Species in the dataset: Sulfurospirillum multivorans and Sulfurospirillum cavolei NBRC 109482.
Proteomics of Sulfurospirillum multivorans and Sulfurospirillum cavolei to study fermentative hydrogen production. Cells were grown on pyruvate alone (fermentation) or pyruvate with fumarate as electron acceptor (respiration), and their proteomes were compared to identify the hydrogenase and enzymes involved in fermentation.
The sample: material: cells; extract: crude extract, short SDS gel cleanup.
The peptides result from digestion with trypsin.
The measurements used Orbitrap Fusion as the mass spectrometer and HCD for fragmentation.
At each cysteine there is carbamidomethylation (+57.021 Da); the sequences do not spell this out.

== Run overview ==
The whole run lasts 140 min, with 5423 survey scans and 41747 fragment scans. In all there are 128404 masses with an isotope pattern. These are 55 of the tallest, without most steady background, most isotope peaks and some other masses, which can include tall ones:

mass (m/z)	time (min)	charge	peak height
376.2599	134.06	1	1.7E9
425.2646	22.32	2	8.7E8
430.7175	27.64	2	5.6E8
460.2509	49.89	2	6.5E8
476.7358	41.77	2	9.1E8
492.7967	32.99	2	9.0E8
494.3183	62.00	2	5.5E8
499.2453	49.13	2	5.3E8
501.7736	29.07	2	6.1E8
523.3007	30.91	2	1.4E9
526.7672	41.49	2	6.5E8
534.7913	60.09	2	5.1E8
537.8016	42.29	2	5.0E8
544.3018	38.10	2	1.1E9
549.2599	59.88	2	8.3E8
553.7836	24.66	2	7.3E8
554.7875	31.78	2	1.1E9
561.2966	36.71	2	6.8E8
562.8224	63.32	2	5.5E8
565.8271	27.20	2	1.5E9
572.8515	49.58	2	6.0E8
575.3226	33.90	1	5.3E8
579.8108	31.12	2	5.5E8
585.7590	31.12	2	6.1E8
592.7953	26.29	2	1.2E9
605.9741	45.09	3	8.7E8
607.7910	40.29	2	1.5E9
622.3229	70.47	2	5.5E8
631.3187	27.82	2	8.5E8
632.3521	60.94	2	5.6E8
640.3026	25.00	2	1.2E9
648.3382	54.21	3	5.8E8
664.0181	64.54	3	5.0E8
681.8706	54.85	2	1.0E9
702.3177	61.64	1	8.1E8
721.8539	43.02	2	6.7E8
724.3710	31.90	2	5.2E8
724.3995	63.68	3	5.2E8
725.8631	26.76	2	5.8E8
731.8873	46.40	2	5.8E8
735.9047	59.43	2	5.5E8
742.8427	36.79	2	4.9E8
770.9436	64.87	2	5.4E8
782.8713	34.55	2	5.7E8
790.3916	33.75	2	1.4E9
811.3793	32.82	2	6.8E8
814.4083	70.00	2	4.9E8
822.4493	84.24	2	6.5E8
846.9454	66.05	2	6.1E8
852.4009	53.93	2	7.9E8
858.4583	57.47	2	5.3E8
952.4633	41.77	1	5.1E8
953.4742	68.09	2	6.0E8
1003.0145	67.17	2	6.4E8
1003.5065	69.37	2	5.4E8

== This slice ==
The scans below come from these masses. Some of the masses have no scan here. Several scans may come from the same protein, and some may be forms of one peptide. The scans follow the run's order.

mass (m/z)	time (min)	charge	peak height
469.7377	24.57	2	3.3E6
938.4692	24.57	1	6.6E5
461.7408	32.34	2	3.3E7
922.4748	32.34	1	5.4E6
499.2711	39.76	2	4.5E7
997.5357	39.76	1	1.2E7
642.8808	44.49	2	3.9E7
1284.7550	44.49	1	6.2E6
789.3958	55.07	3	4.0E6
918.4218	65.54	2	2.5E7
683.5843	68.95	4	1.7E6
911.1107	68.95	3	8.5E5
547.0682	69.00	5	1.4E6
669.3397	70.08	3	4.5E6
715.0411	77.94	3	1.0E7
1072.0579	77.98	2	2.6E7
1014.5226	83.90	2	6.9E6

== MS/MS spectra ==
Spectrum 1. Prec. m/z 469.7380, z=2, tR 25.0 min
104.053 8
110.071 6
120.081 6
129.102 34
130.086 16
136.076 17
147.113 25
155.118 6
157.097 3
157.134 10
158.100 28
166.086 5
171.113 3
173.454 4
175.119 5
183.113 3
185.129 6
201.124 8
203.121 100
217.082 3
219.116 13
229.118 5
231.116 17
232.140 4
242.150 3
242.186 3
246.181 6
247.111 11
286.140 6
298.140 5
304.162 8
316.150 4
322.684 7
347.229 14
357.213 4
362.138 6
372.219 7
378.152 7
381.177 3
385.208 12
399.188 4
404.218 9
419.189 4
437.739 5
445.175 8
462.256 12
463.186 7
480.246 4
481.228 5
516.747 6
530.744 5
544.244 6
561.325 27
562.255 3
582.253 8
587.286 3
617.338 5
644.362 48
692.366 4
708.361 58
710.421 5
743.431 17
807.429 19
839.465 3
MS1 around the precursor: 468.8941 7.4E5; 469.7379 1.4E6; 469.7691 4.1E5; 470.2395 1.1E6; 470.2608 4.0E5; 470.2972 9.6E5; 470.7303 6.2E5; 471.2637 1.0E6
Peak labels:
- y1 +K, 147.113
- y2 +V, 246.181
- y3 +T, 347.229
- y4 +D, 462.256
- y5 +V, 561.325
- y6 +M[Oxidation], 708.361
- y7 +V, 807.429
- y7^2+, 404.218
- b2 +MV, 231.116
- b3 +M[Oxidation], 378.152
- y1-18, 129.102
- y1-17, 130.086
- y6-64, 644.362
- y7-64, 743.431
- y7-64^2+, 372.219
- a2, 203.121
- precursor-64^2+, 437.739
- int(TV-18), 183.113
- int(TV), 201.124
- int(DT), 217.082
- int(VM[Oxidation]-28), 219.116
- int(VM[Oxidation]), 247.111
- int(VDT-18), 298.140
- int(VDT), 316.150
- int(M[Oxidation]VD), 362.138
- int(M[Oxidation]VDT), 463.186
- immonium M, 104.053
Peptide: MVM[Oxidation]VDTVK
Estimated probability: 0.99
Also possible: none in contention

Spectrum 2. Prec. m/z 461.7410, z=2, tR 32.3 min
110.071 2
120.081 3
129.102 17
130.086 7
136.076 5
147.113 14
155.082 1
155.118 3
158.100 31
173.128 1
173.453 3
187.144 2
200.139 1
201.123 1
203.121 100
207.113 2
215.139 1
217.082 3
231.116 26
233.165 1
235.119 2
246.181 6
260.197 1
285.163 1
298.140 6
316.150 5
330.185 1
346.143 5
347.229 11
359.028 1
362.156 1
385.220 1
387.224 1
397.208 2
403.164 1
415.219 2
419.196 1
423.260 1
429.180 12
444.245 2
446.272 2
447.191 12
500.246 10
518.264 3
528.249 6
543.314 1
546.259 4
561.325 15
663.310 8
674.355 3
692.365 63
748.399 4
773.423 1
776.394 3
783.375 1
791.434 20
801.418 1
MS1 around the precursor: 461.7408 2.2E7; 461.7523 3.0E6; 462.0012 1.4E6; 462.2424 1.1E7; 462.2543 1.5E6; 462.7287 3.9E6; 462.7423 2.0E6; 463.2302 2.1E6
Compared with scan 1, the neutral mass is about 15.99 Da lighter. Recurring here: scan 1's b2, y1, y2, y3 and y5. Shifted by that mass: scan 1's b3 to 362.156, y6 to 692.365, y7 to 791.434.
Peak labels:
- y1 +K, 147.113
- y2 +V, 246.181
- y3 +T, 347.229
- y5 +VD, 561.325
- y6 +M, 692.365
- y7 +V, 791.434
- b2 +MV, 231.116
- b3 +M, 362.156
- y1-18, 129.102
- y1-17, 130.086
- y4-18, 444.245
- y5-18, 543.314
- y6-18, 674.355
- y7-18, 773.423
- a2, 203.121
- int(TV-28), 173.128
- int(TV), 201.123
- int(DT), 217.082
- int(VDT-18), 298.140
- int(VDT), 316.150
- int(VMV), 330.185
- int(MVD), 346.143
- int(VDTV), 415.219
- int(MVDT), 447.191
Peptide: MVMVDTVK
Estimated probability: 0.99
Also possible: none in contention

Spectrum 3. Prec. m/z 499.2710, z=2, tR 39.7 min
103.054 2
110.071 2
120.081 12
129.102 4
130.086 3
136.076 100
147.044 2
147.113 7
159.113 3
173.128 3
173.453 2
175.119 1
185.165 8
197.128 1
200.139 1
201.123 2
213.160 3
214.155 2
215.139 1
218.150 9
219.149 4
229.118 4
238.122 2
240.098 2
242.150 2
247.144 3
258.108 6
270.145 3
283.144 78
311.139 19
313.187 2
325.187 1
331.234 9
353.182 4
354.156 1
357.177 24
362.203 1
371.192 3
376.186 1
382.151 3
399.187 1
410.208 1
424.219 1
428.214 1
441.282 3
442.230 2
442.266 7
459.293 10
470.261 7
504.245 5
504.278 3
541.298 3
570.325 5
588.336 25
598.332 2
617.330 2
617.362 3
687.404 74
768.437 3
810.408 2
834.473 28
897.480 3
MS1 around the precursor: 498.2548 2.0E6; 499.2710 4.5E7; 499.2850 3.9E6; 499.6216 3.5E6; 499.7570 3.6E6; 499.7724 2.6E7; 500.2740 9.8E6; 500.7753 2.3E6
Peak labels:
- y1 +K, 147.113
- y2 +A, 218.150
- y3 +I, 331.234
- y4 +Q, 459.293
- y5 +E, 588.336
- y6 +V, 687.404
- y7 +F, 834.473
- b2 +YF, 311.139
- b3 +V, 410.208
- y1-18, 129.102
- y1-17, 130.086
- y2-18, 200.139
- y2-17, 201.123
- y4-18, 441.282
- y4-17, 442.266
- y5-18, 570.325
- a2, 283.144
- int(QI-28), 214.155
- int(FV-28), 219.149
- int(VE), 229.118
- int(EQ-18), 240.098
- int(QI), 242.150
- int(FV), 247.144
- int(EQ), 258.108
- int(QIA), 313.187
- int(EQI-18), 353.182
- int(VEQ), 357.177
- int(EQI), 371.192
- int(FVE), 376.186
- int(EQIA), 442.230
- int(VEQI), 470.261
- int(FVEQ), 504.245
- immonium F, 120.081
- immonium Y, 136.076
Peptide: YFVEQIAK
Estimated probability: 0.99
Also possible: none in contention
Likely also present: VIVSTVEGLHVNTK (3+), giving b2 213.160, y3 362.203, y5 598.332, y7 768.437, y8 897.480

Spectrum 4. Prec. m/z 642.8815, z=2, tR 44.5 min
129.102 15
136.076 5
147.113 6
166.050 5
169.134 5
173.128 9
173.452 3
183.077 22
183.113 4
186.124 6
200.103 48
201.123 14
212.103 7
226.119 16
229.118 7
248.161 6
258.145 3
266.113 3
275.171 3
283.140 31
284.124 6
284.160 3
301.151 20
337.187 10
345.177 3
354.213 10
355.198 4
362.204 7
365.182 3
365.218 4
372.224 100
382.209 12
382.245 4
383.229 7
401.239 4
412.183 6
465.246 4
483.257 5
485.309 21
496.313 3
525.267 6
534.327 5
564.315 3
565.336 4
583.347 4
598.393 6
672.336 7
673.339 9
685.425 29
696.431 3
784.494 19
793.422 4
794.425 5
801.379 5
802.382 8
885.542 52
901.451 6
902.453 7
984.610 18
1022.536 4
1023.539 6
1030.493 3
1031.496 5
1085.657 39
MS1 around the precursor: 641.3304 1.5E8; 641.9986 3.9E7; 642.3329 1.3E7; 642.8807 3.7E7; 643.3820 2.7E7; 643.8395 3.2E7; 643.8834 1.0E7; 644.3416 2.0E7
Peak labels:
- y1 +K, 147.113
- y2 +Q, 275.171
- y3 +P, 372.224
- y4 +L, 485.309
- y5 +I, 598.393
- y6 +S, 685.425
- y7 +V, 784.494
- y8 +T, 885.542
- y9 +V, 984.610
- y10 +T, 1085.657
- b2 +AQ, 200.103
- b3 +T, 301.151
- y1-18, 129.102
- y2-17, 258.145
- y3-18, 354.213
- y3-17, 355.198
- y10-18^2+, 534.327
- b2-17, 183.077
- b3-18, 283.140
- b3-17, 284.124
- b4-18, 382.209
- b5-18, 483.257
- int(TV-28), 173.128
- int(TV-18), 183.113
- int(TV), 201.123
- int(PQ), 226.119
- int(TVTV), 401.239
Peptide: AQTVTVSILPQK
Estimated probability: 0.99
Also possible: none in contention

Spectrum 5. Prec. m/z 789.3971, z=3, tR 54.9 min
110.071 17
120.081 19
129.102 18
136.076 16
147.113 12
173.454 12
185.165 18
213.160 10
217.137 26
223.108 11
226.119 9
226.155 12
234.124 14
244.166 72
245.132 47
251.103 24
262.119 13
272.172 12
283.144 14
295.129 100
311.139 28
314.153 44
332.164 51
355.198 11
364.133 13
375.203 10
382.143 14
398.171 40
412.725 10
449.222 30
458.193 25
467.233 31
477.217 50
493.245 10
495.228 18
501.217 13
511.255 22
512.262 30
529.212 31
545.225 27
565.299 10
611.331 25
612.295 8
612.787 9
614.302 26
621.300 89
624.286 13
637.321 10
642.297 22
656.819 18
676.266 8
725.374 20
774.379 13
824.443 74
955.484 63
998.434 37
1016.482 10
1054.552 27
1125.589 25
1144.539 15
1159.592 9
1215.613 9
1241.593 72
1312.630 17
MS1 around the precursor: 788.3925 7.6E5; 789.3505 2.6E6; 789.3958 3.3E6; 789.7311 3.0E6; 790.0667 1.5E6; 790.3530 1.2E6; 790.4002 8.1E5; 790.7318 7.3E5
Peak labels:
- y1 +K, 147.113
- y2 +P, 244.166
- y5 +TYE, 637.321
- y6 +H, 774.379
- y8 +NQ, 1016.482
- y10 +GA, 1144.539
- y11 +P, 1241.593
- y11^2+, 621.300
- y12 +A, 1312.630
- y12^2+, 656.819
- b2 +NF, 262.119
- b3 +L, 375.203
- b4 +H, 512.262
- b5 +V, 611.331
- b6 +N, 725.374
- b7 +V, 824.443
- b7^2+, 412.725
- b8 +M, 955.484
- b9 +V, 1054.552
- b10 +A, 1125.589
- y1-18, 129.102
- y2-18, 226.155
- y3-18, 355.198
- y11-18^2+, 612.295
- y11-17^2+, 612.787
- a2, 234.124
- int(APG), 226.119
- immonium H, 110.071
- immonium F, 120.081
- immonium Y, 136.076
Peptide: NFLHVNVMVAPGANQHTYEPK
Estimated probability: 0.99
Also possible: none in contention

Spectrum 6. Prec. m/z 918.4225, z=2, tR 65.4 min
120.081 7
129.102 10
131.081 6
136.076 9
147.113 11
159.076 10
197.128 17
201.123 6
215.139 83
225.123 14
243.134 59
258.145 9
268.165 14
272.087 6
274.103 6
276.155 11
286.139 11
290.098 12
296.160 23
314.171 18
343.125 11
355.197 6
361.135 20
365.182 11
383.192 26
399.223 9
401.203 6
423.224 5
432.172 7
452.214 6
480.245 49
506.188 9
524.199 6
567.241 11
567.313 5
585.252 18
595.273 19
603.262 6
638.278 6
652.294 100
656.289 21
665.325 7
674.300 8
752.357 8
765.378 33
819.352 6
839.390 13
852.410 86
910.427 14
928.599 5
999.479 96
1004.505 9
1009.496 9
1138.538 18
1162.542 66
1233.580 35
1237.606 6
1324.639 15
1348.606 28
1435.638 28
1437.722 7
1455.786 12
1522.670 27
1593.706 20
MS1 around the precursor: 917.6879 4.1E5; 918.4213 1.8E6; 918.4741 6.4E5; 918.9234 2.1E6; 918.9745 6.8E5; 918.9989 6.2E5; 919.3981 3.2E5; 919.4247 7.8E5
Peak labels:
- y1 +K, 147.113
- y2 +E, 276.155
- y3 +F, 423.224
- y4 +G, 480.245
- y5 +D, 595.273
- y6 +G, 652.294
- y7 +I, 765.378
- y8 +S, 852.410
- y9 +F, 999.479
- y10 +Y, 1162.542
- y11 +A, 1233.580
- y12 +D, 1348.606
- y13 +S, 1435.638
- y14 +S, 1522.670
- y15 +A, 1593.706
- b2 +EL, 243.134
- b3 +A, 314.171
- b4 +S, 401.203
- b6 +SD, 603.262
- b7 +A, 674.300
- y1-18, 129.102
- y2-18, 258.145
- b2-18, 225.123
- b3-18, 296.160
- b4-18, 383.192
- b6-18, 585.252
- b7-18, 656.289
- b8-18, 819.352
- a2, 215.139
- int(AS-28), 131.081
- int(AS), 159.076
- int(SI), 201.123
- int(SSD-18), 272.087
- int(SDA), 274.103
- int(IGD), 286.139
- int(SSD), 290.098
- int(ASSD), 361.135
- immonium F, 120.081
- immonium Y, 136.076
Peptide: ELASSDAYFSIGDGFEK
Estimated probability: 0.99
Also possible: none in contention

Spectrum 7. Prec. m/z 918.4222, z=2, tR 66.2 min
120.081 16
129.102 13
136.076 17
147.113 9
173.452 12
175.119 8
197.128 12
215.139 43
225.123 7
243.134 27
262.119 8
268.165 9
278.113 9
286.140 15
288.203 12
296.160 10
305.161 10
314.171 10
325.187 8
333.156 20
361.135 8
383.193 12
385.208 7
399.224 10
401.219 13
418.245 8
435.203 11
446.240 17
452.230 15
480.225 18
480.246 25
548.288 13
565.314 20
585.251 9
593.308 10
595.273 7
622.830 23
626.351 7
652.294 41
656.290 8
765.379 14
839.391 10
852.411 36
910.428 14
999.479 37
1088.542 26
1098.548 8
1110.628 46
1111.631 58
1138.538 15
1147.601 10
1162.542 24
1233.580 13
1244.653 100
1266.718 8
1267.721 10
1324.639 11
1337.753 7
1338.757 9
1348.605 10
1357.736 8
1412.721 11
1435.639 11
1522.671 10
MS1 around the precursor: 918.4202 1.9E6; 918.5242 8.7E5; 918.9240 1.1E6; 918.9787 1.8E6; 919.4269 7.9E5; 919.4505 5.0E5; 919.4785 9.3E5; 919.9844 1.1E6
The same precursor as scan 6. Recurring here: scan 6's y7, y8, y9, y10, y11, y12, y13 and y14.
Peak labels:
- y1 +K, 147.113
- y4 +GFE, 480.246
- y5 +D, 595.273
- y6 +G, 652.294
- y7 +I, 765.379
- y8 +S, 852.411
- y9 +F, 999.479
- y10 +Y, 1162.542
- y11 +A, 1233.580
- y12 +D, 1348.605
- y13 +S, 1435.639
- y14 +S, 1522.671
- b2 +EL, 243.134
- b3 +A, 314.171
- y1-18, 129.102
- b2-18, 225.123
- b3-18, 296.160
- b4-18, 383.193
- b6-18, 585.251
- b7-18, 656.290
- a2, 215.139
- int(IGD), 286.140
- int(ASSD), 361.135
- immonium F, 120.081
- immonium Y, 136.076
Peptide: ELASSDAYFSIGDGFEK
Estimated probability: 0.99
Also possible: none in contention
Likely also present: FGGAFLPPELEEQFKK (2+), giving b3 262.119, b4 333.156, b5 480.225, b6 593.308, y9 1147.601, y10 1244.653, y11 1357.736

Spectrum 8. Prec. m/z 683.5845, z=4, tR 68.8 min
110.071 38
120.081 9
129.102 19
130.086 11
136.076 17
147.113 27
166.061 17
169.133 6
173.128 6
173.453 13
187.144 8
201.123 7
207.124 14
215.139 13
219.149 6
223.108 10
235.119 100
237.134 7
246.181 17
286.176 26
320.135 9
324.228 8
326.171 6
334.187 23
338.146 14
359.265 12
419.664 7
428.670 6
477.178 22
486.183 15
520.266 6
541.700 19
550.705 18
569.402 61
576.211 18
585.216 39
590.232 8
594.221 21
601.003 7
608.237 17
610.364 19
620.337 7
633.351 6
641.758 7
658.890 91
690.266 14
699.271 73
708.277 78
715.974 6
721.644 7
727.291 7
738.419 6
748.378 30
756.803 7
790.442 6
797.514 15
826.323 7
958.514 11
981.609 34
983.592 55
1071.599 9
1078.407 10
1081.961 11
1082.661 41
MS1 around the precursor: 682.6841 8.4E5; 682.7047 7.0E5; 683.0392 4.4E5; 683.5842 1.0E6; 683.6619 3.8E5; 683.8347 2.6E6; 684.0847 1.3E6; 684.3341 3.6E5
Peak labels:
- y1 +K, 147.113
- y2 +V, 246.181
- y3 +L, 359.265
- y5 +PI, 569.402
- y7 +LD, 797.514
- y8 +W, 983.592
- y9 +V, 1082.661
- y10^2+ +H, 610.364
- y11^2+ +P, 658.890
- b3 +EAH, 338.146
- b5 +HD, 590.232
- b6 +H, 727.291
- b7^2+ +E, 428.670
- b8^2+ +D, 486.183
- b9^2+ +E, 550.705
- b10^2+ +S, 594.221
- b12^2+ +LD, 708.277
- b13^2+ +P, 756.803
- b18^2+, 1081.961
- b18^3+, 721.644
- y1-18, 129.102
- y1-17, 130.086
- b3-18, 320.135
- b7-18^2+, 419.664
- b8-18^2+, 477.178
- b9-18^2+, 541.700
- b10-18^2+, 585.216
- b11-18^2+, 641.758
- b12-18^2+, 699.271
- int(SL-28), 173.128
- int(SL), 201.123
- int(PH-28), 207.124
- int(PH), 235.119
- int(HV), 237.134
- int(PIL), 324.228
- int(LDP), 326.171
- int(PHV), 334.187
- int(PHVW), 520.266
- int(PHVWL), 633.351
- int(PHVWLD), 748.378
- immonium H, 110.071
Peptide: EAHHDHEDESLDPHVWLDPILVK
Estimated probability: 0.99
Also possible: none in contention

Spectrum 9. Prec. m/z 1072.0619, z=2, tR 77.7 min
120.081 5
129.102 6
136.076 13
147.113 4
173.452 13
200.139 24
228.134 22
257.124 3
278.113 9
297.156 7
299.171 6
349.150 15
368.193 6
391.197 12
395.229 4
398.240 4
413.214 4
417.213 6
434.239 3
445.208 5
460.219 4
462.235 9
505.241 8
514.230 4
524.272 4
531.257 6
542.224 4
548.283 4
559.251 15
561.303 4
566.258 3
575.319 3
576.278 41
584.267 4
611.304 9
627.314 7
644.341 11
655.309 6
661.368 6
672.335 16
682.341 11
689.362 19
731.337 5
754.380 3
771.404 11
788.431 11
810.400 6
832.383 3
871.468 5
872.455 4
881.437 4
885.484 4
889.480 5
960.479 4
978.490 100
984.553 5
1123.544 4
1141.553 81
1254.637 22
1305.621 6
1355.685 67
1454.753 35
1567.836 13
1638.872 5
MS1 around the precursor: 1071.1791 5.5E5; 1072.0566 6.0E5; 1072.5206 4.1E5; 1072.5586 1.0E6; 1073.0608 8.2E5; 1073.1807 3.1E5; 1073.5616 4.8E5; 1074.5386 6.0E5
Peak labels:
- y1 +K, 147.113
- y3 +FT, 395.229
- y4 +E, 524.272
- y5 +S, 611.304
- y6 +A, 682.341
- y7 +Q, 810.400
- y8 +A, 881.437
- y9 +P, 978.490
- y10 +Y, 1141.553
- y11 +L, 1254.637
- y12 +T, 1355.685
- y13 +V, 1454.753
- y14 +L, 1567.836
- y15 +A, 1638.872
- b2 +NI, 228.134
- b3 +Y, 391.197
- b4 +N, 505.241
- b5 +A, 576.278
- b6 +L, 689.362
- b7 +V, 788.431
- b8 +T, 889.480
- y1-18, 129.102
- y9-18, 960.479
- y10-18, 1123.544
- b5-17, 559.251
- b6-17, 672.335
- b7-17, 771.404
- b8-18, 871.468
- b8-17, 872.455
- b9-18, 984.553
- a2, 200.139
- a5, 548.283
- a6, 661.368
- int(YN), 278.113
- int(PAQ), 297.156
- int(NAL), 299.171
- int(YNA), 349.150
- int(PAQA), 368.193
- int(NALV), 398.240
- int(YPAQ), 460.219
- int(IYNA), 462.235
- int(PAQASE), 584.267
- immonium F, 120.081
- immonium Y, 136.076
Peptide: NIYNALVTLYPAQASEFTK
Estimated probability: 0.99
Also possible: none in contention

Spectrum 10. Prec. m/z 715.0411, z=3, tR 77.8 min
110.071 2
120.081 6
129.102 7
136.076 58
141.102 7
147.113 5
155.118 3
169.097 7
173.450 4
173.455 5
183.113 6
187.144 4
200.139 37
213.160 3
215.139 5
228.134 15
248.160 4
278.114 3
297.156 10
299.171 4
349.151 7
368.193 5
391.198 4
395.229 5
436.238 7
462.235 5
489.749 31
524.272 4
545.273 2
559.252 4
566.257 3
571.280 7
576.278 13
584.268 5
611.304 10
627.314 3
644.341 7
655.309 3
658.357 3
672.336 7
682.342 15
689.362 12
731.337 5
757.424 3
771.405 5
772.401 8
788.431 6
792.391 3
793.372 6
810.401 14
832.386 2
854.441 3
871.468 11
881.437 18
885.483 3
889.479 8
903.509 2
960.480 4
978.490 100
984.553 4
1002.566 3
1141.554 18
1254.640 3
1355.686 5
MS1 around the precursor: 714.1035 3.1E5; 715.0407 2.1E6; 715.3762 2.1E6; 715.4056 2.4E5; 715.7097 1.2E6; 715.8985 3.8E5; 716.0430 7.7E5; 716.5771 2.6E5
The same neutral mass as scan 9, at another charge and at about the same time. The peaks in common include that scan's y5, y6, y7, y8, y9, y10, y11 and y12.
Peak labels:
- y1 +K, 147.113
- y2 +T, 248.160
- y3 +F, 395.229
- y4 +E, 524.272
- y5 +S, 611.304
- y6 +A, 682.342
- y7 +Q, 810.401
- y8 +A, 881.437
- y9 +P, 978.490
- y9^2+, 489.749
- y10 +Y, 1141.554
- y10^2+, 571.280
- y11 +L, 1254.640
- y12 +T, 1355.686
- b2 +NI, 228.134
- b3 +Y, 391.198
- b5 +NA, 576.278
- b6 +L, 689.362
- b7 +V, 788.431
- b8 +T, 889.479
- b9 +L, 1002.566
- y1-18, 129.102
- y7-18, 792.391
- y7-17, 793.372
- y9-18, 960.480
- b5-17, 559.252
- b6-17, 672.336
- b7-17, 771.405
- b8-18, 871.468
- b9-18, 984.553
- a2, 200.139
- int(PA-28), 141.102
- int(PA), 169.097
- int(TL-28), 187.144
- int(LV), 213.160
- int(TL), 215.139
- int(YN), 278.114
- int(PAQ), 297.156
- int(NAL), 299.171
- int(YNA), 349.151
- int(PAQA), 368.193
- int(IYNA), 462.235
- int(PAQASE), 584.268
- immonium F, 120.081
- immonium Y, 136.076
Peptide: NIYNALVTLYPAQASEFTK
Estimated probability: 0.99
Also possible: none in contention

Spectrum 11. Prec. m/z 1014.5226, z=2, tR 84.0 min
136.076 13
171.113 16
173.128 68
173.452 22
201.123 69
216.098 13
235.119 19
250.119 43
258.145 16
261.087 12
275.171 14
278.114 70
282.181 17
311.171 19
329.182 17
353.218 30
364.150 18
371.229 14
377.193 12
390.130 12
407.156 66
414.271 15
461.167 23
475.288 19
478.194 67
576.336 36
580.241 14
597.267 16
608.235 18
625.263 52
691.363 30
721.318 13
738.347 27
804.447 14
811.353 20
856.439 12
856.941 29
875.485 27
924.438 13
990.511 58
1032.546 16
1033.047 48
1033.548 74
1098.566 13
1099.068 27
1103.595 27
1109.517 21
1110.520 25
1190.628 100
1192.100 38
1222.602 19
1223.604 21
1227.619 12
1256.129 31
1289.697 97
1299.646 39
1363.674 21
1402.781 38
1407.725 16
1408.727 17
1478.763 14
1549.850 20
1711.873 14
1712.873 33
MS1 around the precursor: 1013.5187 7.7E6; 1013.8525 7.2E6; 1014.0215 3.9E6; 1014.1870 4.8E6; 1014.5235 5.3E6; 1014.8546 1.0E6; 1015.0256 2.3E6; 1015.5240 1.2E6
Peak labels:
- y2 +QK, 275.171
- y4 +SI, 475.288
- y5 +T, 576.336
- y6 +D, 691.363
- y7 +L, 804.447
- y8 +A, 875.485
- y9 +D, 990.511
- y10 +I, 1103.595
- y11 +S, 1190.628
- y12 +V, 1289.697
- y13 +I, 1402.781
- y14 +F, 1549.850
- b2 +NY, 278.114
- b3 +E, 407.156
- b4 +A, 478.194
- b5 +F, 625.263
- b6 +I, 738.347
- b8 +VS, 924.438
- b11 +IDA, 1223.604
- y2-17, 258.145
- y3-17, 371.229
- b2-17, 261.087
- b3-17, 390.130
- b4-17, 461.167
- b5-17, 608.235
- b6-17, 721.318
- a2, 250.119
- a5, 597.267
- int(SI-28), 173.128
- int(SI), 201.123
- int(SIQ-18), 311.171
- int(SIQ), 329.182
- int(YEA), 364.150
- immonium Y, 136.076
Peptide: NYEAFIVSIDALDTSIQK isolated at M+1
Estimated probability: 0.99
Also possible: none in contention

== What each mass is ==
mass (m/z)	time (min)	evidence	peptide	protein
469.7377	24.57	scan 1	MVM[Oxidation]VDTVK	Manganese/zinc/iron chelate uptake transporter (MZT) family, periplasmic-binding protein (A0AA86DYA4)
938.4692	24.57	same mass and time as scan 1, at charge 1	MVM[Oxidation]VDTVK	Manganese/zinc/iron chelate uptake transporter (MZT) family, periplasmic-binding protein (A0AA86DYA4)
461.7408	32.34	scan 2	MVMVDTVK	Manganese/zinc/iron chelate uptake transporter (MZT) family, periplasmic-binding protein (A0AA86DYA4)
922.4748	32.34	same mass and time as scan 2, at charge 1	MVMVDTVK	Manganese/zinc/iron chelate uptake transporter (MZT) family, periplasmic-binding protein (A0AA86DYA4)
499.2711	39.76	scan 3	YFVEQIAK	Manganese/zinc/iron chelate uptake transporter (MZT) family, periplasmic-binding protein (A0AA86DYA4)
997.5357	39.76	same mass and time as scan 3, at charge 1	YFVEQIAK	Manganese/zinc/iron chelate uptake transporter (MZT) family, periplasmic-binding protein (A0AA86DYA4)
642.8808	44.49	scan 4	AQTVTVSILPQK	Manganese/zinc/iron chelate uptake transporter (MZT) family, periplasmic-binding protein (A0AA86DYA4)
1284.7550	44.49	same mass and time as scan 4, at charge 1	AQTVTVSILPQK	Manganese/zinc/iron chelate uptake transporter (MZT) family, periplasmic-binding protein (A0AA86DYA4)
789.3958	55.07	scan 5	NFLHVNVMVAPGANQHTYEPK	Manganese/zinc/iron chelate uptake transporter (MZT) family, periplasmic-binding protein (A0AA86DYA4)
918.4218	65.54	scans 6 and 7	ELASSDAYFSIGDGFEK	Manganese/zinc/iron chelate uptake transporter (MZT) family, periplasmic-binding protein (A0AA86DYA4)
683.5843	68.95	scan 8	EAHHDHEDESLDPHVWLDPILVK	Manganese/zinc/iron chelate uptake transporter (MZT) family, periplasmic-binding protein (A0AA86DYA4)
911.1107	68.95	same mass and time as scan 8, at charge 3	EAHHDHEDESLDPHVWLDPILVK	Manganese/zinc/iron chelate uptake transporter (MZT) family, periplasmic-binding protein (A0AA86DYA4)
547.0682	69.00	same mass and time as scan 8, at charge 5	EAHHDHEDESLDPHVWLDPILVK	Manganese/zinc/iron chelate uptake transporter (MZT) family, periplasmic-binding protein (A0AA86DYA4)
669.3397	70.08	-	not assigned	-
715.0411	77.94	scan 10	NIYNALVTLYPAQASEFTK	Manganese/zinc/iron chelate uptake transporter (MZT) family, periplasmic-binding protein (A0AA86DYA4)
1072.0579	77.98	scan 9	NIYNALVTLYPAQASEFTK	Manganese/zinc/iron chelate uptake transporter (MZT) family, periplasmic-binding protein (A0AA86DYA4)
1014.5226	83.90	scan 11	NYEAFIVSIDALDTSIQK isolated at M+1	Manganese/zinc/iron chelate uptake transporter (MZT) family, periplasmic-binding protein (A0AA86DYA4)

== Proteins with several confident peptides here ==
- Scans 1, 2, 3, 4, 5, 6, 7, 8, 9, 10 and 11: 8 peptides of Manganese/zinc/iron chelate uptake transporter (MZT) family, periplasmic-binding protein (SMUL_0188, A0AA86DYA4). These scans cover residues 19-59, 65-81, 94-101, 123-145 and 150-186 of its 292 residues.